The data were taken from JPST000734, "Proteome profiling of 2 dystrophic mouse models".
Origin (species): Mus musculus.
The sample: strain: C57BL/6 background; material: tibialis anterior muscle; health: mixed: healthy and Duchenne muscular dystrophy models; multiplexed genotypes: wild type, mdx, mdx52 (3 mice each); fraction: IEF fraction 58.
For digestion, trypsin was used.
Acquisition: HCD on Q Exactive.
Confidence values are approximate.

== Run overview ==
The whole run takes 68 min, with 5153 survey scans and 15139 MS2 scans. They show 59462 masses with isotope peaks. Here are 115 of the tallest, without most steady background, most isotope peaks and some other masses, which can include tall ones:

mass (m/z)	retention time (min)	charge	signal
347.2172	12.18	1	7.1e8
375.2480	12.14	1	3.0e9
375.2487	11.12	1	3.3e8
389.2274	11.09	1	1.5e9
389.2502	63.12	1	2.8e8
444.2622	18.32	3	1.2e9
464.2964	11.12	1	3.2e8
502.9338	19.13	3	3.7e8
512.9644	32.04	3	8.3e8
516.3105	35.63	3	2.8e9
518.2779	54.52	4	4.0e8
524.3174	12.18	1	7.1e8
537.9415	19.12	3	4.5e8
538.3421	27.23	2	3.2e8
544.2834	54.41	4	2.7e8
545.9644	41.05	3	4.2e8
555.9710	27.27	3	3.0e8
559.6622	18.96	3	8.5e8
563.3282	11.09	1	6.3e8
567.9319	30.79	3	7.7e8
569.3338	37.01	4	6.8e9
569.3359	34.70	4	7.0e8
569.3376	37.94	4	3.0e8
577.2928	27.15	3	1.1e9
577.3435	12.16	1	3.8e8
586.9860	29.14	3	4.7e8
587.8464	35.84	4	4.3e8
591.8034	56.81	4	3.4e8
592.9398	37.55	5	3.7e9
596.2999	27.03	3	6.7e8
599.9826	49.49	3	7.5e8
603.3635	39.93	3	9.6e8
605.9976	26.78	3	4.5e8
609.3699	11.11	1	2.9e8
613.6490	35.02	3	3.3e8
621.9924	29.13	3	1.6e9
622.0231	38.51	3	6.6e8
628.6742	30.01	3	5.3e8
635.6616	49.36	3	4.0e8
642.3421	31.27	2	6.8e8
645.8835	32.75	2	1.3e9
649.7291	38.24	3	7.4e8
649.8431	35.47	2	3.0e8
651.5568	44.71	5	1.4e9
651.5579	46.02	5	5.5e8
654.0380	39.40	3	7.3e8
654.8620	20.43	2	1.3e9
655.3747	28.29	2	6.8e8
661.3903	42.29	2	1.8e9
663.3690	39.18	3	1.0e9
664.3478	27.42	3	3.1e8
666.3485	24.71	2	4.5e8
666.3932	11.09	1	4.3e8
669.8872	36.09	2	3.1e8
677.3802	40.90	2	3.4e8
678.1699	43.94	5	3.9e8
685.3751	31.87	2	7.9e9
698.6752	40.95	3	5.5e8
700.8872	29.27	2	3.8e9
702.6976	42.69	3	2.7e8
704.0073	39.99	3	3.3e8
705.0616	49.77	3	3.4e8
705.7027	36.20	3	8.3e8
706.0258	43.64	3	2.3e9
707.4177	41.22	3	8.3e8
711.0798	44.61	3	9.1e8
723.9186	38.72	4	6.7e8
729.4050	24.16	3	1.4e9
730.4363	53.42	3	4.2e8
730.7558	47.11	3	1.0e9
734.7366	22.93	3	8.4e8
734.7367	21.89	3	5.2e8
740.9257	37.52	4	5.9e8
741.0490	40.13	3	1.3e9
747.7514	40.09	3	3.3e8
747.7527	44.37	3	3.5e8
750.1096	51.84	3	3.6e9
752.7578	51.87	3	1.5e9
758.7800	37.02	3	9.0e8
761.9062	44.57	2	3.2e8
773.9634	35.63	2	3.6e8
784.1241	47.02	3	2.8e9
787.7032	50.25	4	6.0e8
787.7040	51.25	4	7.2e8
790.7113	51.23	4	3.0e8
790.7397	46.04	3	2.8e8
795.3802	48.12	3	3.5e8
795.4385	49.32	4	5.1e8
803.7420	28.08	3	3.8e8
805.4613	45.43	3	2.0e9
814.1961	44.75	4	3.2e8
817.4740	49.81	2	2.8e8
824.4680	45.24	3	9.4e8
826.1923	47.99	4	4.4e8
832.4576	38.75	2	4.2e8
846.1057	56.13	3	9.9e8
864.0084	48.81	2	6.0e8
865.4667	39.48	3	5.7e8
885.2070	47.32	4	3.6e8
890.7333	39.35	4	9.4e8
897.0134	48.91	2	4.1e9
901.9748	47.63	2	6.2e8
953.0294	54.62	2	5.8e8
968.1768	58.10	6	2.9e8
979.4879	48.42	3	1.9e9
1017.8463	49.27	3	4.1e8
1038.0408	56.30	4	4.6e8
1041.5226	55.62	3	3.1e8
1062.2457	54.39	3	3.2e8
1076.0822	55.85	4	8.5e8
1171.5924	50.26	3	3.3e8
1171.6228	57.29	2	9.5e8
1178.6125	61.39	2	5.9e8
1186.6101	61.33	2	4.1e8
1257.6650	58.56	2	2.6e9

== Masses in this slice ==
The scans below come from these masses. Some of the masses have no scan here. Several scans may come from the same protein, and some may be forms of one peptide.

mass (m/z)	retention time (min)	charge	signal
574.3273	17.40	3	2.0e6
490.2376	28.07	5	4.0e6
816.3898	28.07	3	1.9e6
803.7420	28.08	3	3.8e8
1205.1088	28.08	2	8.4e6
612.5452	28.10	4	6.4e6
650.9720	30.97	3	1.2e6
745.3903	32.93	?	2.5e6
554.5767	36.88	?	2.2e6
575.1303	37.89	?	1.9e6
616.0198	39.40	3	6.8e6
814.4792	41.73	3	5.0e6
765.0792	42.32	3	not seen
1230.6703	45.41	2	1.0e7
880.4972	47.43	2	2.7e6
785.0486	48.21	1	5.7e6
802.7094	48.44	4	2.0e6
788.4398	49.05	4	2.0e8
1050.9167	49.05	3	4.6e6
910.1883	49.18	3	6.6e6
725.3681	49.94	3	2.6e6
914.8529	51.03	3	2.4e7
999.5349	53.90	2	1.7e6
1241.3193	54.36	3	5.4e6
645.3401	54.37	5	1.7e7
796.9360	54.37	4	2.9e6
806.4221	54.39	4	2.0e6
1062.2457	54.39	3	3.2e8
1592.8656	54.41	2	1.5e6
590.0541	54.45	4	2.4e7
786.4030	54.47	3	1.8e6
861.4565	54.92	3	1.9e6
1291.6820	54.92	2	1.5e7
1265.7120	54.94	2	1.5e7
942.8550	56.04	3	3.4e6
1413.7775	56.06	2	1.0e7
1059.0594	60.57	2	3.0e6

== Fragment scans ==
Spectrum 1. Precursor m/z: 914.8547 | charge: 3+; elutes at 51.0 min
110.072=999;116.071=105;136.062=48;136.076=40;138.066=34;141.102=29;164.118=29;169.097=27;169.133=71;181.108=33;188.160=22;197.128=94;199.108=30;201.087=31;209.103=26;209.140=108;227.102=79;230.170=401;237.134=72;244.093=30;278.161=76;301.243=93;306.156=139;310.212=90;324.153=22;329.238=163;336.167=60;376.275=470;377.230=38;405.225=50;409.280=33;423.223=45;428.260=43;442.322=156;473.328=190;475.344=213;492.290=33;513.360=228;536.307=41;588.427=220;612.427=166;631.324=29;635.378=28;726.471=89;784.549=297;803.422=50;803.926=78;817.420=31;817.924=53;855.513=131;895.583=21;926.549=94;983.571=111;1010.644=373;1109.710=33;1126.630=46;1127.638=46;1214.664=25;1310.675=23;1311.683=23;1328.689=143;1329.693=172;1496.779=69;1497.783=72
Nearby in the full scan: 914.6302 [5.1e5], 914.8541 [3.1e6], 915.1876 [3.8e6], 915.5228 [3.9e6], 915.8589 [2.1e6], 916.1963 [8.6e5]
Identified fragments: 110.072 = imm(H), 376.275 = y1, 230.170 = whole tag, 1010.644 = y7, 784.549 = y5, 513.360 = b3, 588.427 = y3, 475.344 = y2, 1329.693 = b11+i, 612.427 = b4, 329.238 = b1, 442.322 = b2, 1328.689 = b11, 306.156 = int(PAH), 855.513 = b6, 983.571 = b8, 209.140 = int(HV-CO), 197.128 = int(VP), 926.549 = b7, 301.243 = a1, 310.212 = int(PVL), 726.471 = b5, 227.102 = int(PE), 237.134 = int(HV), 1497.783 = b13+i, 169.133 = int(VP-CO), 1496.779 = b13, 817.924 = b14²⁺+i, 405.225 = int(PAHV), 1126.630 = b9, 1127.638 = b9+i, 423.223 = int(VPEP), 536.307 = int(PEPVL), 409.280 = int(PVLV), 181.108 = int(AH-CO), 1109.710 = y8, 817.420 = b14²⁺, 201.087 = int(EA), 199.108 = int(PE-CO), 244.093 = int(NE), 141.102 = int(PA-CO), 635.378 = int(PEPVLV), 169.097 = int(PA), 209.103 = int(AH), 1311.683 = b11-H2O+i, 1310.675 = b11-H2O, 324.153 = int(PEP), 895.583 = y6-H2O
Putative peptide: [+229.1629]-VLAVNEAGE[+14.0157]SDPAHVPEPVLVK[+229.1629] (0.90)
From: Titin (Ttn, A2ASS6)

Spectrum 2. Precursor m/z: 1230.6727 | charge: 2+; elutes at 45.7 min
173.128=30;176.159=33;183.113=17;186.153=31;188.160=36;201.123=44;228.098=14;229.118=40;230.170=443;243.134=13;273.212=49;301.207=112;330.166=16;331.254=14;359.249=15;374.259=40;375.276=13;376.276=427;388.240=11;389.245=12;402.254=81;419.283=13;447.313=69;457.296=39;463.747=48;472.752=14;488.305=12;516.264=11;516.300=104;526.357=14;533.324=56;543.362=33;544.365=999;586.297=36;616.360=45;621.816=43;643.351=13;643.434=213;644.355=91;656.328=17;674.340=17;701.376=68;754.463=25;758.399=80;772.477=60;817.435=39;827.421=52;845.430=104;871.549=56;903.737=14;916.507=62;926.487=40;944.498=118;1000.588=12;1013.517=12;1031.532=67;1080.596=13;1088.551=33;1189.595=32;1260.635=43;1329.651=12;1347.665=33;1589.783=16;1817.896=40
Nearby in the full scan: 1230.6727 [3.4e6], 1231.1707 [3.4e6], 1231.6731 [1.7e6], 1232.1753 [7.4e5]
Identified fragments: 544.365 = y3, 230.170 = whole tag, 376.276 = y1, 643.434 = y4, 944.498 = b8, 301.207 = b1, 845.430 = b7, 516.300 = b3, 644.355 = b4, 402.254 = b2, 758.399 = b6, 447.313 = y2, 701.376 = b5, 1031.532 = b9, 916.507 = a8, 772.477 = y5, 871.549 = y6, 827.421 = b7-H2O, 273.212 = a1, 616.360 = a4, 201.123 = int(SL), 1260.635 = b12, 1817.896 = b17, 229.118 = int(EV), 374.259 = a2, 926.487 = b8-H2O, 817.435 = a7, 1088.551 = b10, 1347.665 = b13, 1189.595 = b11, 173.128 = int(SL-CO), 754.463 = y5-H2O, 183.113 = int(SL-H2O), 1589.783 = b15, 330.166 = int(SLE), 359.249 = y1-NH3, 526.357 = y3-H2O, 243.134 = int(LE), 1000.588 = y7, 488.305 = a3, 1013.517 = b9-H2O, 1329.651 = b13-H2O
Putative peptide: [+229.1629]-ATNQGGSVSGTASLEVEVPAK[+229.1629] (0.99)
From: Titin (Ttn, A2ASS6)

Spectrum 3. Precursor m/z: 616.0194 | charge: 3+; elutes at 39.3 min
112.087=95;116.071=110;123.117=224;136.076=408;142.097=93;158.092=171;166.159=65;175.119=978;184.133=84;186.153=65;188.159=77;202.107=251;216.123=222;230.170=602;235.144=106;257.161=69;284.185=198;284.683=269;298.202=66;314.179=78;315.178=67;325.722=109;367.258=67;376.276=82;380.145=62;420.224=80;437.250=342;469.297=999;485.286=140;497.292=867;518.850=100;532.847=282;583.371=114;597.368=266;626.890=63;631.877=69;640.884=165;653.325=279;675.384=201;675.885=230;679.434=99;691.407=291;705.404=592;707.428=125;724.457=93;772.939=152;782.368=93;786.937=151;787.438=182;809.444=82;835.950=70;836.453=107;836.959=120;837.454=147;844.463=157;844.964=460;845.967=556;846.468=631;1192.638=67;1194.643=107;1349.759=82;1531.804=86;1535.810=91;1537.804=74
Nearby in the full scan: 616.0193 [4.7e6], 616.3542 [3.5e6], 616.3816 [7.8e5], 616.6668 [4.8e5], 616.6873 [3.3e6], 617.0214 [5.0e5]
Identified fragments: 469.297 = a3, 175.119 = y1, 497.292 = b3, 230.170 = whole tag, 705.404 = b9²⁺, 136.076 = imm(Y), 437.250 = y3, 532.847 = b6²⁺, 653.325 = y5, 597.368 = b7²⁺, 675.885 = y9²⁺+i, 675.384 = y9²⁺, 787.438 = b10²⁺+i, 158.092 = y1-NH3, 640.884 = b8²⁺, 786.937 = b10²⁺, 707.428 = b5, 679.434 = a5, 112.087 = imm(R-NH3), 782.368 = y6, 1349.759 = y9, 420.224 = y3-NH3, 257.161 = y2-NH3, 631.877 = b8-H2O²⁺, 380.145 = int(SEY)
Putative peptide: [+229.1629]-D[-18.0106]GLPLK[+229.1629]ESEYVR (0.85); alternatively something else (0.15)
From: Titin (Ttn, A2ASS6)

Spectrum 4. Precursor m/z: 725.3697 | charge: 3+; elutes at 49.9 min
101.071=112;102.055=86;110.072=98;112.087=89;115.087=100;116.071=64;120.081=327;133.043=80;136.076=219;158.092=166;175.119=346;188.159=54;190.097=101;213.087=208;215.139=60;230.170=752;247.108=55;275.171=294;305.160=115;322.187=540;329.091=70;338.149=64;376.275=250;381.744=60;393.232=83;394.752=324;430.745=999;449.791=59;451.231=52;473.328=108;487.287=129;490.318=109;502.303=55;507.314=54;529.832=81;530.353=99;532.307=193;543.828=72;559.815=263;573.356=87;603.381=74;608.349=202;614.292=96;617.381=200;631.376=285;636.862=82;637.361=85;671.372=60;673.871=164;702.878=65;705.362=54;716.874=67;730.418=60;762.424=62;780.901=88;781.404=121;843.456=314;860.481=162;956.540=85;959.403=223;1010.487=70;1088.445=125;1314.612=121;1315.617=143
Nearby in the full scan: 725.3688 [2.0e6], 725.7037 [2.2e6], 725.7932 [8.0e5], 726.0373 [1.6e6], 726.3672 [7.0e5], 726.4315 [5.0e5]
Identified fragments: 430.745 = b5²⁺, 230.170 = whole tag, 322.187 = y2, 175.119 = y1, 120.081 = imm(F), 843.456 = b5-NH3, 275.171 = b2²⁺, 631.376 = b3-NH3, 959.403 = y7, 136.076 = imm(Y), 213.087 = int(PD), 608.349 = b8²⁺, 532.307 = b2-NH3, 158.092 = y1-NH3, 860.481 = b5, 1315.617 = y10+i, 487.287 = b6²⁺, 1088.445 = y8, 781.404 = b11²⁺+i, 1314.612 = y10, 305.160 = y2-NH3, 101.071 = imm(Q), 614.292 = y4, 112.087 = imm(R-NH3), 780.901 = b11²⁺, 102.055 = imm(E), 637.361 = b9²⁺+i, 956.540 = b6-NH3, 393.232 = b1, 636.862 = b9²⁺, 133.043 = imm(C(cam)), 543.828 = b7²⁺, 716.874 = b10²⁺, 451.231 = y3
Putative peptide: [+229.1629]-YRVPDLLEGC[+57.0215]QYEFR (0.99)
From: Titin (Ttn, A2ASS6)

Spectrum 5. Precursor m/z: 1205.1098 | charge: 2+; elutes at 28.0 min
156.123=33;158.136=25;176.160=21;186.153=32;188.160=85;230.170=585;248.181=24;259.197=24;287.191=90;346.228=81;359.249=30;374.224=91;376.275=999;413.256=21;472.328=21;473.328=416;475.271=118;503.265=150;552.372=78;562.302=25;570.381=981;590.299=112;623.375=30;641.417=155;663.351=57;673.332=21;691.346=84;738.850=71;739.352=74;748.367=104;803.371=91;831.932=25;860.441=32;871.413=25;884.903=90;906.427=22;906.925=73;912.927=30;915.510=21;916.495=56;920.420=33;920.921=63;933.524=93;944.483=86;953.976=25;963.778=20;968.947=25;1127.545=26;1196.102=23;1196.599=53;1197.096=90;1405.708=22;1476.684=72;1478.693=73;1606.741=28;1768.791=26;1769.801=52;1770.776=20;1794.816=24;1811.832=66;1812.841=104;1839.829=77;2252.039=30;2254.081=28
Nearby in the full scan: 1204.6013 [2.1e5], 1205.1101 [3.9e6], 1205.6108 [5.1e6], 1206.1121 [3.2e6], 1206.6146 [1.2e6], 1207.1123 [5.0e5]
Identified fragments: 376.275 = y1, 570.381 = y3, 230.170 = whole tag, 473.328 = y2, 641.417 = y4, 503.265 = b3, 475.271 = a3, 590.299 = b4, 1812.841 = a15+i, 748.367 = b6, 933.524 = y6, 803.371 = b13²⁺, 374.224 = b2, 287.191 = b1, 884.903 = b14²⁺, 1197.096 = prec-NH3²⁺+i, 944.483 = b8, 691.346 = b5, 346.228 = a2, 552.372 = y3-H2O, 1839.829 = b15, 739.352 = b12²⁺+i, 1476.684 = b12, 738.850 = b12²⁺, 1811.832 = a15, 920.921 = b15²⁺+i, 663.351 = a5, 916.495 = y6-NH3, 1196.599 = prec-NH3²⁺, 1769.801 = b14+i, 920.420 = b15²⁺, 359.249 = y1-NH3, 1768.791 = b14, 953.976 = y15²⁺, 562.302 = a4, 968.947 = b16²⁺, 259.197 = a1, 1196.102 = prec-H2O²⁺, 673.332 = b5-H2O, 915.510 = y6-H2O
Putative peptide: [+229.1629]-GSESTGPVTC[+57.0215]RDEYAPPK[+229.1629] (0.99)
From: Titin (Ttn, A2ASS6)

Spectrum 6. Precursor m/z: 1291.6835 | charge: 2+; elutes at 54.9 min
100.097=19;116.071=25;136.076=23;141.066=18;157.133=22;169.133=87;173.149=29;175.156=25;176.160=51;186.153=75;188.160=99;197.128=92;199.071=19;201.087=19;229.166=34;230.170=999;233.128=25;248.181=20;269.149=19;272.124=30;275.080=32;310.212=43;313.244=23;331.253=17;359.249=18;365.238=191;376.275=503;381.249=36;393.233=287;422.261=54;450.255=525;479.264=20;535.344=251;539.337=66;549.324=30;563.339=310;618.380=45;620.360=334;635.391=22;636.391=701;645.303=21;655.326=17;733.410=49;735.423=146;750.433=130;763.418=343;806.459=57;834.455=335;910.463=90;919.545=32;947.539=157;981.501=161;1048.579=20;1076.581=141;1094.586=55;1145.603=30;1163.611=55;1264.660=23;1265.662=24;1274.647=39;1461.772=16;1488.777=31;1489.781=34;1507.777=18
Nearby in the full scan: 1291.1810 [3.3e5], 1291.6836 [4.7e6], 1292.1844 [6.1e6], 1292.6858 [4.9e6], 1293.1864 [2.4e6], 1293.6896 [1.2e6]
Identified fragments: 230.170 = whole tag, 636.391 = y3, 450.255 = b2, 376.275 = y1, 763.418 = b5, 834.455 = b6, 620.360 = b4, 563.339 = b3, 393.233 = b1, 535.344 = a3, 365.238 = a1, 981.501 = y6, 947.539 = b7, 735.423 = a5, 1076.581 = b8, 750.433 = y4, 197.128 = int(PV), 910.463 = y5, 169.133 = int(PV-CO), 539.337 = y2, 806.459 = a6, 1163.611 = b9, 1094.586 = y7, 422.261 = a2, 733.410 = y4-NH3, 618.380 = y3-H2O, 310.212 = int(PVI), 1274.647 = b10-H2O, 381.249 = int(PVIA), 1489.781 = b12+i, 275.080 = int(C[+57.0215]N), 919.545 = a7, 1488.777 = b12, 1145.603 = b9-H2O, 272.124 = int(GE[+14.0157]A), 136.076 = imm(Y), 1048.579 = a8, 201.087 = int(GE[+14.0157]), 359.249 = y1-NH3, 655.326 = int(PVIAC[+57.0215]N)
Putative peptide: [+229.1629]-YGIGE[+14.0157]ALESEPVIAC[+57.0215]NPYK[+229.1629] (0.90)
From: Titin (Ttn, A2ASS6)

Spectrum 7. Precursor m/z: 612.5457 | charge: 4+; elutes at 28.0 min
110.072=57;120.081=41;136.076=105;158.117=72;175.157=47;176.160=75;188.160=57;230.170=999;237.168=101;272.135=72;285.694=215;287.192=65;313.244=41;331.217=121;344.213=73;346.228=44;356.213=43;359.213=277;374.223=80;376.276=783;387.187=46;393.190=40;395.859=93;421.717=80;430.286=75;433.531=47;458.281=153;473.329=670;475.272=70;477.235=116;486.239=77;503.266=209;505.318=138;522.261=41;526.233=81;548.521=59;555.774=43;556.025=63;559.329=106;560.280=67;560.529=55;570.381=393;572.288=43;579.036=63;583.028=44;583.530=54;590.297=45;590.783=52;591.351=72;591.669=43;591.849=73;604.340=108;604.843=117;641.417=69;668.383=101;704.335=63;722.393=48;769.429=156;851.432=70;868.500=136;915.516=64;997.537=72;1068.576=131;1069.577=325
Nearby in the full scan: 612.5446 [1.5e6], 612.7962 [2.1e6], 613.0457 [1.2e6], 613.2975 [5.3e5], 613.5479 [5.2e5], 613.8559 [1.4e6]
Relative to scan 5, the neutral mass is about 37.95 Da heavier. Recurring here: that scan's b1, b2, b3, b4, y1, y2, y3 and y4.
Identified fragments: 230.170 = whole tag, 376.276 = y1, 473.329 = y2, 570.381 = y3, 285.694 = y3²⁺, 503.266 = b3, 477.235 = y6-H2O²⁺, 136.076 = imm(Y), 237.168 = y2²⁺, 374.223 = b2, 486.239 = y6²⁺, 475.272 = a3, 641.417 = y4, 287.192 = b1, 590.297 = b4, 346.228 = a2, 572.288 = b4-H2O, 356.213 = b2-H2O
Putative peptide: [+229.1629]-GSESTGPVTC[+57.0215]RDEYAPPK[+229.1629] with a calcium ion in place of two protons (+37.947 Da); the site is not settled (0.90)
From: Titin (Ttn, A2ASS6)

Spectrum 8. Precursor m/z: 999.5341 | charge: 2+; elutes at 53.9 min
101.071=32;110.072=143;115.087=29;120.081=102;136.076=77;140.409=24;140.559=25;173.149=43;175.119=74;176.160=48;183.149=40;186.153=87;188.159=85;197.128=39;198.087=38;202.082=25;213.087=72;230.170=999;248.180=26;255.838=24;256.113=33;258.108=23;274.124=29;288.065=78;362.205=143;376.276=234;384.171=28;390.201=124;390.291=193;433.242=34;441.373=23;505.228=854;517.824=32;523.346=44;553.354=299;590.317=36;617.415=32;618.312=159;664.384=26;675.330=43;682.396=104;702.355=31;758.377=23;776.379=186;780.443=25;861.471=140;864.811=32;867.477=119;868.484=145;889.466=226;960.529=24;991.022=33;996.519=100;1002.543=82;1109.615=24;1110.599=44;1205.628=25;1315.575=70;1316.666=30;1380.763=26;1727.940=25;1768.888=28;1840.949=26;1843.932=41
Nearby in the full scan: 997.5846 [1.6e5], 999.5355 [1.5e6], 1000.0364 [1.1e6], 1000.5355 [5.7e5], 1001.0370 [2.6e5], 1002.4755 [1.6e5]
Identified fragments: nothing assigned
Putative peptide: unidentified

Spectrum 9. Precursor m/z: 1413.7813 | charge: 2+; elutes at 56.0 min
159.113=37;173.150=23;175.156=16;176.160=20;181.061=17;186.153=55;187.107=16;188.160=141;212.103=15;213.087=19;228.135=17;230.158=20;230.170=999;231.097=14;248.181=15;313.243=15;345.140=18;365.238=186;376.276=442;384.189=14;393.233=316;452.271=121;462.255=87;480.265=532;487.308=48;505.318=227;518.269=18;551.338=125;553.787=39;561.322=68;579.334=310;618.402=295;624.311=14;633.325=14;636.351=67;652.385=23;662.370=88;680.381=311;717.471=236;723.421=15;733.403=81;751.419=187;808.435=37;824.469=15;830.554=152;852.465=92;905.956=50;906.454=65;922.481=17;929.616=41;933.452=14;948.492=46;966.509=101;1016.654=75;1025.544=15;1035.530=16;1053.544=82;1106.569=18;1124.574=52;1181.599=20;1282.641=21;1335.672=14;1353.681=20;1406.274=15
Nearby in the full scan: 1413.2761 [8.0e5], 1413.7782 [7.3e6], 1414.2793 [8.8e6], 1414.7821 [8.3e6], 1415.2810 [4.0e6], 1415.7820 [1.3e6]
Identified fragments: 230.170 = whole tag, 480.265 = b2, 376.276 = y1, 393.233 = b1, 680.381 = b4, 579.334 = b3, 618.402 = y3, 717.471 = y4, 505.318 = y2, 751.419 = b5, 365.238 = a1, 830.554 = y5, 551.338 = a3, 452.271 = a2, 966.509 = b7, 852.465 = b6, 662.370 = b4-H2O, 462.255 = b2-H2O, 1053.544 = b8, 733.403 = b5-H2O, 1016.654 = y7, 561.322 = b3-H2O, 1124.574 = b9, 487.308 = y2-H2O, 948.492 = b7-H2O, 929.616 = y6, 159.113 = int(SV-CO), 652.385 = a4, 1282.641 = b11, 1353.681 = b12, 1181.599 = b10, 213.087 = int(TE-H2O), 345.140 = int(TEN), 1106.569 = b9-H2O, 228.135 = int(NL), 1035.530 = b8-H2O, 187.107 = int(SV), 723.421 = a5, 1025.544 = a8, 824.469 = a6, 231.097 = int(TE), 1335.672 = b12-H2O
Putative peptide: [+229.1629]-YSVTATNSAGTATENLSVIVLEK[+229.1629] (0.99)
From: Titin (Ttn, A2ASS6)

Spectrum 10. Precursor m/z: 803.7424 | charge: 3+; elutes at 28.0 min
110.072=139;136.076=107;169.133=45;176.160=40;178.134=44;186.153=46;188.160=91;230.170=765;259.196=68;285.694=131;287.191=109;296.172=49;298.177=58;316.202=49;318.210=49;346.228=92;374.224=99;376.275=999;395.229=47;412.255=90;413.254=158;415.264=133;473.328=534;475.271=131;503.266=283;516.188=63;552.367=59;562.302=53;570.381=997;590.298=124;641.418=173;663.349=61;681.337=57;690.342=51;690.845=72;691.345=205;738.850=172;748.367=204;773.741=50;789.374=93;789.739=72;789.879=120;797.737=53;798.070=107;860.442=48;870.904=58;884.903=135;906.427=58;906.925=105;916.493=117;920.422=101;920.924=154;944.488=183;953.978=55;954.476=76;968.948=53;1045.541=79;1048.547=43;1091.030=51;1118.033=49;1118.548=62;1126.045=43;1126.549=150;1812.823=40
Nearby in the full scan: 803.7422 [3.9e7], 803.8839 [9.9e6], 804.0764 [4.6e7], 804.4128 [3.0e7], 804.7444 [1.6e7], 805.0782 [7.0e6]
The same neutral mass as scan 5, at another charge and at about the same time. The peaks in common include scan 5's b14²⁺, b15²⁺, b16²⁺, y1, y2, y3, y4 and y15²⁺.
Identified fragments: 376.275 = y1, 570.381 = y3, 230.170 = whole tag, 473.328 = y2, 503.266 = b3, 691.345 = b5, 748.367 = b6, 944.488 = b8, 641.418 = y4, 738.850 = b12²⁺, 920.924 = b15²⁺+i, 884.903 = b14²⁺, 285.694 = y3²⁺, 475.271 = a3, 590.298 = b4, 916.493 = y6-NH3, 287.191 = b1, 136.076 = imm(Y), 798.070 = prec-NH3³⁺, 920.422 = b15²⁺, 374.224 = b2, 346.228 = a2, 1045.541 = b9, 954.476 = y15²⁺+i, 259.196 = a1, 663.349 = a5, 552.367 = y3-H2O, 298.177 = int(PVT), 681.337 = b11²⁺, 953.978 = y15²⁺, 797.737 = prec-H2O³⁺, 562.302 = a4, 968.948 = b16²⁺, 1048.547 = y7
Putative peptide: [+229.1629]-GSESTGPVTC[+57.0215]RDEYAPPK[+229.1629] (0.99)
From: Titin (Ttn, A2ASS6)

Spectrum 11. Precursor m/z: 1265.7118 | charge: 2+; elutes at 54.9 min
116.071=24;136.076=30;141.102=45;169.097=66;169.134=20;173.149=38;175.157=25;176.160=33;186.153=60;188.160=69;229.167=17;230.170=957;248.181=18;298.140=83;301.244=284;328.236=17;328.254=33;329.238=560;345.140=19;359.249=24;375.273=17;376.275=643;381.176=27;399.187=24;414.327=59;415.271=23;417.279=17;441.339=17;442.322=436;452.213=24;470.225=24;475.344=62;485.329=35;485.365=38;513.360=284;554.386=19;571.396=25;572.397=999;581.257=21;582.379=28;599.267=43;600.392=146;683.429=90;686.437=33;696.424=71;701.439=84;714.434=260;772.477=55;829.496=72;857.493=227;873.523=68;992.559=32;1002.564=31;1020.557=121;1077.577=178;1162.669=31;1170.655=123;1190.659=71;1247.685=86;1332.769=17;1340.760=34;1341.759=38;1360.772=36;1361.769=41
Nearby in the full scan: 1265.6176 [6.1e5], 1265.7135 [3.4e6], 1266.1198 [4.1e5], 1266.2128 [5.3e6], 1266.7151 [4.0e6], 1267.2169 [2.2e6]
Identified fragments: 572.397 = y3, 230.170 = whole tag, 376.275 = y1, 329.238 = b1, 442.322 = b2, 301.244 = a1, 513.360 = b3, 714.434 = b5, 857.493 = b6, 1077.577 = b8, 600.392 = b4, 1170.655 = y9, 1020.557 = b7, 683.429 = y4-H2O, 1247.685 = b10, 701.439 = y4, 298.140 = int(PAE), 829.496 = a6, 1190.659 = b9, 696.424 = b5-H2O, 873.523 = y6, 169.097 = int(PA), 475.344 = y2, 414.327 = a2, 772.477 = y5, 141.102 = int(PA-CO), 599.267 = int(PAETAE), 1361.769 = b11+i, 1341.759 = y11+i, 485.365 = a3, 1360.772 = b11, 1340.760 = y11, 686.437 = a5, 992.559 = a7, 1162.669 = a9, 1002.564 = y7, 136.076 = imm(Y), 582.379 = b4-H2O, 399.187 = int(PAET), 470.225 = int(PAETA), 359.249 = y1-NH3, 345.140 = int(SNE[+14.0157]), 554.386 = y3-H2O, 1332.769 = a11
Putative peptide: [+229.1629]-VLASNE[+14.0157]YGIGLPAETAEPVK[+229.1629] (0.90)
From: Titin (Ttn, A2ASS6)

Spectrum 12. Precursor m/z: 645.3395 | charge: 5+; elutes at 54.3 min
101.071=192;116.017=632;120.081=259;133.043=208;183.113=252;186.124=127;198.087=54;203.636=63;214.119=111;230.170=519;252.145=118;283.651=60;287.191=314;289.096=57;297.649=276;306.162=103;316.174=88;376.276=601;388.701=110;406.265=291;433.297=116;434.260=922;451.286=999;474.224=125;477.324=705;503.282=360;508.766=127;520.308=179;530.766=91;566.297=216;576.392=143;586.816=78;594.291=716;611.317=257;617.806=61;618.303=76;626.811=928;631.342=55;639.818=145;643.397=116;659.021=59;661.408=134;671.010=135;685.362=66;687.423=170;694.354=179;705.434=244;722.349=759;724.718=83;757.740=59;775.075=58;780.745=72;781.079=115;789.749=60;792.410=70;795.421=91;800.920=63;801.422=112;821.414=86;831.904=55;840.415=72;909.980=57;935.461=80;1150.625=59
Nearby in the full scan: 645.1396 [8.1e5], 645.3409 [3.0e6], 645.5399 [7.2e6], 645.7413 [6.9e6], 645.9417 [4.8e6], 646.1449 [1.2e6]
Identified fragments: 434.260 = b2, 722.349 = b4, 594.291 = b3, 477.324 = y2, 376.276 = y1, 230.170 = whole tag, 287.191 = b1, 406.265 = a2, 120.081 = imm(F), 705.434 = y4, 566.297 = a3, 133.043 = imm(C(cam)), 101.071 = imm(Q), 694.354 = b10-NH3²⁺, 687.423 = y4-H2O, 576.392 = y3, 186.124 = int(VN-CO), 801.422 = y20³⁺, 214.119 = int(VN), 821.414 = b5, 935.461 = b6, 659.021 = y16³⁺, 909.980 = y15²⁺, 289.096 = int(C[+57.0215]Q)
Putative peptide: [+229.1629]-GFC[+57.0215]QVNVVDRPGPPVGPVIFDEVTK[+229.1629] and a calcium ion in place of two protons (+37.947 Da), position not fixed by the fragments (0.90)
From: Titin (Ttn, A2ASS6)

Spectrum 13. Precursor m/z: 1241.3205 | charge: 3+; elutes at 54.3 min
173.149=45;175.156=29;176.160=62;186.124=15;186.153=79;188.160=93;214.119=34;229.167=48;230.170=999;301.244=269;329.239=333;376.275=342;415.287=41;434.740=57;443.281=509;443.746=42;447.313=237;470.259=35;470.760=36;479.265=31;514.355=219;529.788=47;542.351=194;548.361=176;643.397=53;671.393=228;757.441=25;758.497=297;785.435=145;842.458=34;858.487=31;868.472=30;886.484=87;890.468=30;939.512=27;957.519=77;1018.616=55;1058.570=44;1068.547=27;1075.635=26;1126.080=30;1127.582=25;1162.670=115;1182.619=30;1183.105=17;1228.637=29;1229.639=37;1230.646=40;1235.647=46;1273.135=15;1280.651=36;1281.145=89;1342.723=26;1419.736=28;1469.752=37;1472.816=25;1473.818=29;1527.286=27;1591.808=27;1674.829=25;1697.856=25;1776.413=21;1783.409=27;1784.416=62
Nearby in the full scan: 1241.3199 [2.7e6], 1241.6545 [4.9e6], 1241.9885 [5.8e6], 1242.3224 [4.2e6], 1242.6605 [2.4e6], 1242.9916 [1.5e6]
Identified fragments: 230.170 = whole tag, 443.281 = b2, 376.275 = y1, 329.239 = b1, 758.497 = y5, 301.244 = a1, 447.313 = y2, 671.393 = b4, 514.355 = a3, 542.351 = b3, 548.361 = y3, 785.435 = b5, 1162.670 = y9, 1281.145 = b21²⁺+i, 886.484 = b6, 957.519 = b7, 1018.616 = y7, 643.397 = a4, 1235.647 = prec-NH3³⁺, 1058.570 = b8, 415.287 = a2, 1230.646 = b10-H2O+2i, 1229.639 = b10-H2O+i, 1280.651 = b21²⁺, 214.119 = int(NV), 858.487 = a6, 890.468 = y14²⁺, 868.472 = b6-H2O, 1473.818 = b12+i, 1228.637 = b10-H2O, 939.512 = b7-H2O, 1068.547 = y17²⁺, 1075.635 = y8, 1472.816 = b12, 757.441 = a5, 1127.582 = b9-H2O, 186.124 = int(NV-CO)
Putative peptide: [+229.1629]-VNVENTATSTILNINEC[+57.0215]VRSDSGPYPLTAK[+229.1629] (0.99)
From: Titin (Ttn, A2ASS6)

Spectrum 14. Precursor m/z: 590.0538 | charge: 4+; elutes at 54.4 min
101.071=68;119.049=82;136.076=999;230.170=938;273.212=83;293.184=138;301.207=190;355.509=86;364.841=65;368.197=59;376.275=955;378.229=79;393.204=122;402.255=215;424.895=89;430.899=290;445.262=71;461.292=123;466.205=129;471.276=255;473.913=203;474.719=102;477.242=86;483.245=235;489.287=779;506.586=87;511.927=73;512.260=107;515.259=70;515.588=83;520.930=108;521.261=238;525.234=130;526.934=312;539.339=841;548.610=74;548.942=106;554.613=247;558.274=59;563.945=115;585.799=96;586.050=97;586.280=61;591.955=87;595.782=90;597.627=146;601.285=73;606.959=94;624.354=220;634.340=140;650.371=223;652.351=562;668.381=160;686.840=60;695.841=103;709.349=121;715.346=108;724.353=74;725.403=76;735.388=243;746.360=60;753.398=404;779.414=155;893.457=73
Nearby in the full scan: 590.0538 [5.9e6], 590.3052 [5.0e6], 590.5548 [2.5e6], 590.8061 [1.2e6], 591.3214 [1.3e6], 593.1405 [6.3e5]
Identified fragments: 136.076 = imm(Y), 376.275 = y1, 230.170 = whole tag, 539.339 = y2, 489.287 = b3, 652.351 = b4, 753.398 = b5, 471.276 = b3-H2O, 735.388 = b5-H2O, 650.371 = y3-H2O, 624.354 = a4, 402.255 = b2, 301.207 = b1, 668.381 = y3, 779.414 = y4-NH3, 634.340 = b4-H2O, 461.292 = a3, 695.841 = y9²⁺, 586.050 = prec-NH3⁴⁺+i, 585.799 = prec-NH3⁴⁺, 595.782 = y7²⁺, 273.212 = a1, 725.403 = a5, 893.457 = y5-NH3, 101.071 = imm(Q), 746.360 = y10²⁺, 686.840 = y9-H2O²⁺
Putative peptide: [+229.1629]-ATSYTITSLIENQEYK[+229.1629], carrying a calcium ion in place of two protons (+37.947 Da) at an undetermined site (0.90)
From: Titin (Ttn, A2ASS6)

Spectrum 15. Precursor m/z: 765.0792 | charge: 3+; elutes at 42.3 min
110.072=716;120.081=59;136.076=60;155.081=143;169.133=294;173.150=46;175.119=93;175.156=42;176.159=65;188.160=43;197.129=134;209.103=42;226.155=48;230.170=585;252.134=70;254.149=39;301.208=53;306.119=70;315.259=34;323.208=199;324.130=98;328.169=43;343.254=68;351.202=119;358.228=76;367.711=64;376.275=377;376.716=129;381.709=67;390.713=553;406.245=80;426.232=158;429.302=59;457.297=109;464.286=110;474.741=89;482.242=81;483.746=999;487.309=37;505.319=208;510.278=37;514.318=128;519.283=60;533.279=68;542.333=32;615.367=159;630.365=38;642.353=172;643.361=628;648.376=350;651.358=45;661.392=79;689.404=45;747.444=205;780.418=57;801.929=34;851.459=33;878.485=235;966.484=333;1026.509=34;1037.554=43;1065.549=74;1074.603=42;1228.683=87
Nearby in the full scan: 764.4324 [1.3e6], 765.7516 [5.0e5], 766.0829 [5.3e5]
Identified fragments: 483.746 = b8²⁺, 110.072 = imm(H), 643.361 = b5, 230.170 = whole tag, 390.713 = b6²⁺, 376.275 = y1, 648.376 = y3, 966.484 = b8, 169.133 = int(VP-CO), 878.485 = y5, 505.319 = y2, 747.444 = y4, 615.367 = a5, 426.232 = b7²⁺, 155.081 = int(PG), 197.129 = int(VP), 514.318 = b4, 351.202 = int(VPGP), 457.297 = b3, 324.130 = int(GEH), 474.741 = b8-H2O²⁺, 1228.683 = y9, 482.242 = int(PGPVM), 358.228 = b2, 1065.549 = b9, 306.119 = int(GEH-H2O), 252.134 = int(PGP), 533.279 = b9²⁺, 381.709 = b6-H2O²⁺, 429.302 = a3, 780.418 = b6, 301.208 = b1, 328.169 = int(PVM), 1037.554 = a9, 1074.603 = y7, 209.103 = int(HA), 254.149 = int(VPG), 630.365 = y3-H2O, 487.309 = y2-H2O, 851.459 = b7
Putative peptide: [+229.1629]-AGVGEHADVPGPVMVE[+14.0157]EK[+229.1629] (0.90)
From: Titin (Ttn, A2ASS6)

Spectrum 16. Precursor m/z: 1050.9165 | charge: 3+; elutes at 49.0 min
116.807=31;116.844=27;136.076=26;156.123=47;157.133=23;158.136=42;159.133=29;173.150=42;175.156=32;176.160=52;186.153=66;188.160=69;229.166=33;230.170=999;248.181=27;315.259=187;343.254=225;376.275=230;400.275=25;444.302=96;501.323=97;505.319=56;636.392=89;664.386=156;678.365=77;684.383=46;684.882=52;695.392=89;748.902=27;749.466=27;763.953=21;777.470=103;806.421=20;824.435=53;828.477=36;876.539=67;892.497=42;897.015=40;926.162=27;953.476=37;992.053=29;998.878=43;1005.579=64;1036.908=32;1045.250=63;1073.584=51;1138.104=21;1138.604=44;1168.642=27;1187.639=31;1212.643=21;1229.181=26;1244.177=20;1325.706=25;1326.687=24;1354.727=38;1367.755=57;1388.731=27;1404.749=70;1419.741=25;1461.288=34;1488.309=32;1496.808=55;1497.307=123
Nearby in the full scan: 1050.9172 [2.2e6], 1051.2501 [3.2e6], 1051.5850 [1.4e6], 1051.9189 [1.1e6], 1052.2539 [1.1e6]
Identified fragments: 230.170 = whole tag, 376.275 = y1, 343.254 = b1, 315.259 = a1, 664.386 = b4, 777.470 = b5, 501.323 = b3, 444.302 = b2, 636.392 = a4, 695.392 = y3, 678.365 = y3-NH3, 1404.749 = y17²⁺, 876.539 = b6, 1005.579 = b7, 1045.250 = prec-NH3³⁺, 1367.755 = y7, 505.319 = y2, 1496.808 = y8, 824.435 = y4, 684.882 = y7²⁺+i, 1073.584 = y11²⁺, 684.383 = y7²⁺, 1138.604 = y12²⁺+i, 892.497 = b11²⁺, 953.476 = y5, 1187.639 = y13²⁺, 992.053 = y10²⁺, 1168.642 = b8, 748.902 = y8²⁺, 136.076 = imm(Y), 1325.706 = y15²⁺, 1138.104 = y12²⁺, 1244.177 = y14²⁺, 806.421 = y4-H2O
Putative peptide: [+229.1629]-ITGYIVEYK[+229.1629]EEGK[+229.1629]EEW[+3.9949]EK[+229.1629] (0.90)
From: Titin (Ttn, A2ASS6)

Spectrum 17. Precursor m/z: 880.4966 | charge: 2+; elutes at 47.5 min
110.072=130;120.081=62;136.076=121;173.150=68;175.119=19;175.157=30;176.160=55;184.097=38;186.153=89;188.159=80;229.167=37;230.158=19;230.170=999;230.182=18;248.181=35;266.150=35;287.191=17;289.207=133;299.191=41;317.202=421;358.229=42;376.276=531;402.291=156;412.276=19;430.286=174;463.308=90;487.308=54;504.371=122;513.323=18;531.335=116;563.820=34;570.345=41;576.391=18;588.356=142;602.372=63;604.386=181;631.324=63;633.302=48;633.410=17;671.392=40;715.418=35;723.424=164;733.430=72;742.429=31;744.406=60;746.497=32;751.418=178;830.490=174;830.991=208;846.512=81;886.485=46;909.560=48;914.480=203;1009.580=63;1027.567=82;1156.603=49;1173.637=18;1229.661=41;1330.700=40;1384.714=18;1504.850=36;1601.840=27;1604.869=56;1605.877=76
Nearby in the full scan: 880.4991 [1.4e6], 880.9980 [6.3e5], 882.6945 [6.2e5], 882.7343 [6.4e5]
Identified fragments: 230.170 = whole tag, 376.276 = y1, 317.202 = b1, 914.480 = b6, 604.386 = y2, 751.418 = b5, 430.286 = b2, 723.424 = a5, 402.291 = a2, 588.356 = b4, 289.207 = a1, 136.076 = imm(Y), 531.335 = b3, 1027.567 = b7, 846.512 = y4, 733.430 = y3, 1009.580 = y5, 1156.603 = b8, 886.485 = a6, 1229.661 = y7, 570.345 = b4-H2O, 1330.700 = y8, 715.418 = y3-H2O, 412.276 = b2-H2O, 513.323 = b3-H2O, 1384.714 = b9
Putative peptide: [+229.1629]-SITGYYLEK[+100.0160]K[+229.1629] (0.90)
From: Titin (Ttn, A2ASS6)

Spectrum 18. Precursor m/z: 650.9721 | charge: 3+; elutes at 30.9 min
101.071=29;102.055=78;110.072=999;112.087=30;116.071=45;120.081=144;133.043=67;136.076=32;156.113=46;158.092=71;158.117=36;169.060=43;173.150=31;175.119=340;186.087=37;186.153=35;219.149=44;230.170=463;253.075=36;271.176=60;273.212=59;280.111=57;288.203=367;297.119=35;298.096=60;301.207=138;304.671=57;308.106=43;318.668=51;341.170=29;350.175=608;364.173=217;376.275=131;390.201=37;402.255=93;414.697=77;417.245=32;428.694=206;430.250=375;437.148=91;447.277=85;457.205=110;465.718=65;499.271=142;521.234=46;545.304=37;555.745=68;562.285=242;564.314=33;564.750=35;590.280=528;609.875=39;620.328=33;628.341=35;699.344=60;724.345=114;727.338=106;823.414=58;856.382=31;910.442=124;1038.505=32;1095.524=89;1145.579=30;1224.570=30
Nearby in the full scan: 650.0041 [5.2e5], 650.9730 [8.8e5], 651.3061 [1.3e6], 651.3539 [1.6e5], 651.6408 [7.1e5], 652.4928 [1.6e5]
Identified fragments: 110.072 = imm(H), 590.280 = b3, 230.170 = whole tag, 430.250 = b2, 288.203 = y2, 175.119 = y1, 562.285 = a3, 364.173 = b4²⁺, 428.694 = b5²⁺, 120.081 = imm(F), 301.207 = b1, 910.442 = y7, 724.345 = y5, 457.205 = b6²⁺, 727.338 = b4, 402.255 = a2, 437.148 = int(C[+57.0215]FE), 1095.524 = y9, 102.055 = imm(E), 158.092 = y1-NH3, 555.745 = b8-H2O²⁺, 133.043 = imm(C(cam)), 699.344 = a4, 271.176 = y2-NH3, 298.096 = int(C[+57.0215]H), 273.212 = a1, 823.414 = y6, 280.111 = int(C[+57.0215]F-CO), 521.234 = b7²⁺, 308.106 = int(C[+57.0215]F), 390.201 = int(FEI), 186.087 = int(GQ), 564.750 = b8²⁺, 564.314 = y4, 1038.505 = y8, 417.245 = y3, 856.382 = b5, 1224.570 = y10, 112.087 = imm(R-NH3), 101.071 = imm(Q)
Putative peptide: [+229.1629]-AEC[+57.0215]HEGQSVC[+57.0215]FEIR (0.99)
From: Titin (Ttn, A2ASS6)

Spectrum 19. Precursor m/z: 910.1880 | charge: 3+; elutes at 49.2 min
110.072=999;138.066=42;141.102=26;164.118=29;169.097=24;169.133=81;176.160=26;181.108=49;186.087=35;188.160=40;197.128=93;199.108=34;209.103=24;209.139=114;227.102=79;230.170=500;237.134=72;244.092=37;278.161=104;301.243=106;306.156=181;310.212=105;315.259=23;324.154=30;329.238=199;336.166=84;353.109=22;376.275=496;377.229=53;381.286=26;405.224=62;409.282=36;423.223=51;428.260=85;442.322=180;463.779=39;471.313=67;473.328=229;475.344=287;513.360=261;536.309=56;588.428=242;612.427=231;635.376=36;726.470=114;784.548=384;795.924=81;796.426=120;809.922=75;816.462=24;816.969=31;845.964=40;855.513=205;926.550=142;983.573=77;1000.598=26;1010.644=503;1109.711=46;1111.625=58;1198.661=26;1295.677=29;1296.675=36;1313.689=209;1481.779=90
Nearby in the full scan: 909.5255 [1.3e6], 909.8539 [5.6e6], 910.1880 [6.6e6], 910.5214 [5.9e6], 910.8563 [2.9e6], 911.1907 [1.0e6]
Compared with scan 1, this peptide measures about 14.00 Da lighter. Shared peaks include scan 1's b7, b8, y1, y2, y3, y5, y7 and y8.
Identified fragments: 110.072 = imm(H), 1010.644 = y7, 230.170 = whole tag, 376.275 = y1, 784.548 = y5, 475.344 = y2, 513.360 = b3, 588.428 = y3, 612.427 = b4, 855.513 = b6, 329.238 = b1, 306.156 = int(PAH), 442.322 = b2, 926.550 = b7, 209.139 = int(HV-CO), 726.470 = b5, 301.243 = a1, 310.212 = int(PVL), 197.128 = int(VP), 169.133 = int(VP-CO), 227.102 = int(PE), 983.573 = b8, 237.134 = int(HV), 405.224 = int(PAHV), 536.309 = int(PEPVL), 423.223 = int(VPEP), 181.108 = int(AH-CO), 1109.711 = y8, 244.092 = int(NE), 409.282 = int(PVLV), 635.376 = int(PEPVLV), 199.108 = int(PE-CO), 324.154 = int(PEP), 141.102 = int(PA-CO), 169.097 = int(PA), 209.103 = int(AH)
Putative peptide: [+229.1629]-VLAVNEAGESDPAHVPEPVLVK[+229.1629] (0.90)
From: Titin (Ttn, A2ASS6)

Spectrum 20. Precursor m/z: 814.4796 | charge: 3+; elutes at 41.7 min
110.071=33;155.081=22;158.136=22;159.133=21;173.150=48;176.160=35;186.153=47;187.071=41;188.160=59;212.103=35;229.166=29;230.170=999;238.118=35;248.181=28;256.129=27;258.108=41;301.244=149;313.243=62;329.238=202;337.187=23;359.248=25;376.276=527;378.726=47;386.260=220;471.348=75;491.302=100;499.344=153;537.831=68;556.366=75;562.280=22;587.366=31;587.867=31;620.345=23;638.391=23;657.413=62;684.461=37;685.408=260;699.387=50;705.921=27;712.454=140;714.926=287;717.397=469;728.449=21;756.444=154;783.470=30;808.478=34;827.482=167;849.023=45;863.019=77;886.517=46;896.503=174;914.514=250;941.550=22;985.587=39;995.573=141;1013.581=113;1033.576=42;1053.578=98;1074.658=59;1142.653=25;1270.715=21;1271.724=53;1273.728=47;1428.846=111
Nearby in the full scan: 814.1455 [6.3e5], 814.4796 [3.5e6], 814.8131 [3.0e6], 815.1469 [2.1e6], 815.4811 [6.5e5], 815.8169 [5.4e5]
Identified fragments: 230.170 = whole tag, 376.276 = y1, 717.397 = y4, 714.926 = y9²⁺, 685.408 = b5, 914.514 = b8, 386.260 = b2, 329.238 = b1, 896.503 = b8-H2O, 827.482 = b7, 756.444 = b6, 499.344 = b3, 301.244 = a1, 995.573 = b9-H2O, 712.454 = int(PGTVK[+229.1629]), 1013.581 = b9, 1428.846 = y9, 491.302 = y2, 863.019 = b14²⁺, 556.366 = b4, 471.348 = a3, 537.831 = y5²⁺, 657.413 = a5, 1074.658 = y5, 699.387 = y4-H2O, 886.517 = a8, 1033.576 = b17²⁺, 258.108 = int(GEA), 187.071 = int(GE), 985.587 = a9, 238.118 = int(PGT-H2O), 808.478 = prec-H2O³⁺, 587.867 = y6²⁺+i, 587.366 = y6²⁺, 256.129 = int(PGT), 705.921 = y9-H2O²⁺, 359.248 = y1-NH3, 620.345 = y3, 155.081 = int(PG), 728.449 = a6
Putative peptide: [+229.1629]-VGLGEAASVPGTVK[+229.1629]PEDK[+229.1629] (0.99)
From: Titin (Ttn, A2ASS6)

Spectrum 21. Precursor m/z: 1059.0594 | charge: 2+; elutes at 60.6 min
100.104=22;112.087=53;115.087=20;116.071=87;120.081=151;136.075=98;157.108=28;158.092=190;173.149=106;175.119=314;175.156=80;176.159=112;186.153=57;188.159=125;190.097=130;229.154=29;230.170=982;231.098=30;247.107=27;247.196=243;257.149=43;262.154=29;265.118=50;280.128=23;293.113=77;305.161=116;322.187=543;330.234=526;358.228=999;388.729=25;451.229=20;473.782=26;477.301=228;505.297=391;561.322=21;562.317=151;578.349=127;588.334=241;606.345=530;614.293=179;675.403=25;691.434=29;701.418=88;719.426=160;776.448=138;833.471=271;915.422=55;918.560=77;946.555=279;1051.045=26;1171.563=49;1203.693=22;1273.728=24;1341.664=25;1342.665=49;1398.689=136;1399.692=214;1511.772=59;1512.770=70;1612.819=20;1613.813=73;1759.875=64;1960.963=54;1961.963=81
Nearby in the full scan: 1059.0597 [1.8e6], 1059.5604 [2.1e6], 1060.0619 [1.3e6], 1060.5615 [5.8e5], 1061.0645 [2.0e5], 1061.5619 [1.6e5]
Identified fragments: 358.228 = b1, 230.170 = whole tag, 322.187 = y2, 606.345 = b3, 330.234 = a1, 505.297 = b2, 175.119 = y1, 946.555 = b7, 833.471 = b6, 588.334 = b3-H2O, 477.301 = a2, 1399.692 = y12+i, 158.092 = y1-NH3, 614.293 = y4, 719.426 = b4, 120.081 = imm(F), 776.448 = b5, 1398.689 = y12, 578.349 = a3, 305.161 = y2-NH3, 136.075 = imm(Y), 701.418 = b4-H2O, 918.560 = a7, 293.113 = int(EY), 1512.770 = y13+i, 1759.875 = y15, 1511.772 = y13, 915.422 = y7, 112.087 = imm(R-NH3), 265.118 = int(EY-CO), 1171.563 = y9, 257.149 = int(LE[+14.0157]), 231.098 = int(TE), 229.154 = int(LE[+14.0157]-CO), 691.434 = a4, 157.108 = y1-H2O, 1341.664 = y11, 1273.728 = b10, 1612.819 = y14, 451.229 = y3
Putative peptide: [+229.1629]-QFTIGGLLE[+14.0157]ATEYEFR (0.85); alternatively something else (0.15)
From: Titin (Ttn, A2ASS6)

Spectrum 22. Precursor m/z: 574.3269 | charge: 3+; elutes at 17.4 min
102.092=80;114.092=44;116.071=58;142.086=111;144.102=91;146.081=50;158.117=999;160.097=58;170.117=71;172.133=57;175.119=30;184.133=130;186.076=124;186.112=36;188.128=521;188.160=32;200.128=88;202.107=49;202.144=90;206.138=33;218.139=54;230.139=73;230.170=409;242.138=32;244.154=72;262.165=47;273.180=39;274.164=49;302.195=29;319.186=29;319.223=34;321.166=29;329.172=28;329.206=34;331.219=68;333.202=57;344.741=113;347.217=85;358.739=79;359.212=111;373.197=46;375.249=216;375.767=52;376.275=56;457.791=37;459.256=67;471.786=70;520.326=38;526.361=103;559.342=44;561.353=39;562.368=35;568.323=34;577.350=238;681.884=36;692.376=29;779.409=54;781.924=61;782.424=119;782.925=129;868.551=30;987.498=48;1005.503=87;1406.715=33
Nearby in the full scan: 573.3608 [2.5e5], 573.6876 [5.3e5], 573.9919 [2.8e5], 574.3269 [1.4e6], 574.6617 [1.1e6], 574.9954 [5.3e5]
Identified fragments: 230.170 = whole tag, 577.350 = y4, 359.212 = b1, 1005.503 = y8, 358.739 = b2²⁺, 471.786 = b4²⁺, 331.219 = a1, 376.275 = y1, 779.409 = y6, 987.498 = y8-H2O, 559.342 = y4-H2O, 520.326 = y3, 681.884 = y9²⁺, 568.323 = prec-H2O³⁺, 692.376 = y5
Putative peptide: [+229.1629]-EK[+229.1629]PESDGGSK[+229.1629] (0.99)
From: Titin (Ttn, A2ASS6)

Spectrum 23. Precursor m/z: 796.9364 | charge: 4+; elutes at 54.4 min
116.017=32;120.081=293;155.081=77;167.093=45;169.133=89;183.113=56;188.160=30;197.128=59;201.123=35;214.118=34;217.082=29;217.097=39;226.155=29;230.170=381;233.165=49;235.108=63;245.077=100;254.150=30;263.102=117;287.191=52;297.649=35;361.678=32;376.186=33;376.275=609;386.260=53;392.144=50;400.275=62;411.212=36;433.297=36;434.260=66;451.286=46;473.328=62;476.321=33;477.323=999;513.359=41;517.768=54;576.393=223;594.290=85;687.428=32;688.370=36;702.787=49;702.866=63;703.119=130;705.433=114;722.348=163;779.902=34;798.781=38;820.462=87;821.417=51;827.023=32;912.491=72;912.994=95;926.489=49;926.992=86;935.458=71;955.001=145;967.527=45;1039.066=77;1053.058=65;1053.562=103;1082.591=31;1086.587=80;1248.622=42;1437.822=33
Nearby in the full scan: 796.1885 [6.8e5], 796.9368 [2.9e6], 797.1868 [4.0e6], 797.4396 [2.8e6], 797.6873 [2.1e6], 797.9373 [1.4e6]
Against scan 12, the neutral mass is about 37.94 Da lighter. The peaks in common include that scan's b3, b4, b5, b6, y1, y2, y3 and y4.
Identified fragments: 477.323 = y2, 376.275 = y1, 230.170 = whole tag, 120.081 = imm(F), 576.393 = y3, 722.348 = b4, 955.001 = b16²⁺, 263.102 = int(FD), 705.433 = y4, 1053.562 = b18²⁺+i, 245.077 = int(DE), 169.133 = int(PV-CO), 820.462 = y5, 926.992 = b15²⁺+i, 594.290 = b3, 155.081 = int(PG), 935.458 = b6, 434.260 = b2, 1053.058 = b18²⁺, 702.866 = b10²⁺, 235.108 = int(FD-CO), 197.128 = int(PV), 183.113 = int(VT-H2O), 287.191 = b1, 821.417 = b5, 392.144 = int(FDE), 926.489 = b15²⁺, 967.527 = y6, 1248.622 = b9, 201.123 = int(VT), 779.902 = b12²⁺, 214.118 = int(VN), 376.186 = int(IFD), 687.428 = y4-H2O, 254.150 = int(PVG), 217.082 = int(DE-CO)
Putative peptide: [+229.1629]-GFC[+57.0215]QVNVVDRPGPPVGPVIFDEVTK[+229.1629] (0.99)
From: Titin (Ttn, A2ASS6)

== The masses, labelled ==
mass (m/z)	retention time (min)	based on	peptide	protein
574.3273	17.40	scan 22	[+229.1629]-EK[+229.1629]PESDGGSK[+229.1629]	Ttn
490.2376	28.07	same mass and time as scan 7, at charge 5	[+229.1629]-GSESTGPVTC[+57.0215]RDEYAPPK[+229.1629] + a calcium ion in place of two protons (+37.947 Da) (site open)	Ttn
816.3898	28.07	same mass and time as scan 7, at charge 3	[+229.1629]-GSESTGPVTC[+57.0215]RDEYAPPK[+229.1629] with a calcium ion in place of two protons (+37.947 Da) (unlocalised)	Ttn
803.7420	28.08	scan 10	[+229.1629]-GSESTGPVTC[+57.0215]RDEYAPPK[+229.1629]	Ttn
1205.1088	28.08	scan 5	[+229.1629]-GSESTGPVTC[+57.0215]RDEYAPPK[+229.1629]	Ttn
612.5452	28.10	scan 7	[+229.1629]-GSESTGPVTC[+57.0215]RDEYAPPK[+229.1629] and a calcium ion in place of two protons (+37.947 Da), position not fixed by the fragments	Ttn
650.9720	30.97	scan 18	[+229.1629]-AEC[+57.0215]HEGQSVC[+57.0215]FEIR	Ttn
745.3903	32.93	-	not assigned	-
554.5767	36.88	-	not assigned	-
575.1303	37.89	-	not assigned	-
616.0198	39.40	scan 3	[+229.1629]-D[-18.0106]GLPLK[+229.1629]ESEYVR	Ttn
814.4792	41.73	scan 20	[+229.1629]-VGLGEAASVPGTVK[+229.1629]PEDK[+229.1629]	Ttn
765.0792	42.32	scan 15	[+229.1629]-AGVGEHADVPGPVMVE[+14.0157]EK[+229.1629]	Ttn
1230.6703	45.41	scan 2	[+229.1629]-ATNQGGSVSGTASLEVEVPAK[+229.1629]	Ttn
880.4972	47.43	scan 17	[+229.1629]-SITGYYLEK[+100.0160]K[+229.1629]	Ttn
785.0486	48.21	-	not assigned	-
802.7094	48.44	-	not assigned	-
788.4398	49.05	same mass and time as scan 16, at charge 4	[+229.1629]-ITGYIVEYK[+229.1629]EEGK[+229.1629]EEW[+3.9949]EK[+229.1629]	Ttn
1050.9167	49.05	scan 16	[+229.1629]-ITGYIVEYK[+229.1629]EEGK[+229.1629]EEW[+3.9949]EK[+229.1629]	Ttn
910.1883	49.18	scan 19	[+229.1629]-VLAVNEAGESDPAHVPEPVLVK[+229.1629]	Ttn
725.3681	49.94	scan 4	[+229.1629]-YRVPDLLEGC[+57.0215]QYEFR	Ttn
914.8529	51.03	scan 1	[+229.1629]-VLAVNEAGE[+14.0157]SDPAHVPEPVLVK[+229.1629]	Ttn
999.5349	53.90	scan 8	not assigned	-
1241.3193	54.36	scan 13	[+229.1629]-VNVENTATSTILNINEC[+57.0215]VRSDSGPYPLTAK[+229.1629]	Ttn
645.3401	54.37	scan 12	[+229.1629]-GFC[+57.0215]QVNVVDRPGPPVGPVIFDEVTK[+229.1629] plus a calcium ion in place of two protons (+37.947 Da), site not determined	Ttn
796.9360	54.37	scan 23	[+229.1629]-GFC[+57.0215]QVNVVDRPGPPVGPVIFDEVTK[+229.1629]	Ttn
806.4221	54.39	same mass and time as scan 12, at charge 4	[+229.1629]-GFC[+57.0215]QVNVVDRPGPPVGPVIFDEVTK[+229.1629] + a calcium ion in place of two protons (+37.947 Da) (site open)	Ttn
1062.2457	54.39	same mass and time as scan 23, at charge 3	[+229.1629]-GFC[+57.0215]QVNVVDRPGPPVGPVIFDEVTK[+229.1629]	Ttn
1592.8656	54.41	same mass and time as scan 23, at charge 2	[+229.1629]-GFC[+57.0215]QVNVVDRPGPPVGPVIFDEVTK[+229.1629]	Ttn
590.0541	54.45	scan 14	[+229.1629]-ATSYTITSLIENQEYK[+229.1629], carrying a calcium ion in place of two protons (+37.947 Da) at an undetermined site	Ttn
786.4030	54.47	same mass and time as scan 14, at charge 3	[+229.1629]-ATSYTITSLIENQEYK[+229.1629] + a calcium ion in place of two protons (+37.947 Da) (site open)	Ttn
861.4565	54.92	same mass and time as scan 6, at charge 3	[+229.1629]-YGIGE[+14.0157]ALESEPVIAC[+57.0215]NPYK[+229.1629]	Ttn
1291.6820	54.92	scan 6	[+229.1629]-YGIGE[+14.0157]ALESEPVIAC[+57.0215]NPYK[+229.1629]	Ttn
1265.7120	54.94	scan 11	[+229.1629]-VLASNE[+14.0157]YGIGLPAETAEPVK[+229.1629]	Ttn
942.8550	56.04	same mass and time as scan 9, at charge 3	[+229.1629]-YSVTATNSAGTATENLSVIVLEK[+229.1629]	Ttn
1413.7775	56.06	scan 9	[+229.1629]-YSVTATNSAGTATENLSVIVLEK[+229.1629]	Ttn
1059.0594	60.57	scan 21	[+229.1629]-QFTIGGLLE[+14.0157]ATEYEFR	Ttn

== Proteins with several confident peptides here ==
- Scans 1, 2, 3, 4, 5, 6, 7, 9, 10, 11, 12, 13, 14, 15, 16, 17, 18, 19, 20, 21, 22 and 23: 18 peptides of Titin (Ttn, A2ASS6). These scans cover residues 18241-18258, 18691-18715, 18860-18874, 18978-18999, 20215-20224, 22901-22930, 23602-23617, 24708-24725, 25790-25807, 26171-26193, 26671-26689, 27061-27080, 27106-27115, 29389-29400, 30817-30834, 32278-32293, 32793-32813 and 33592-33605 of its 35213 residues.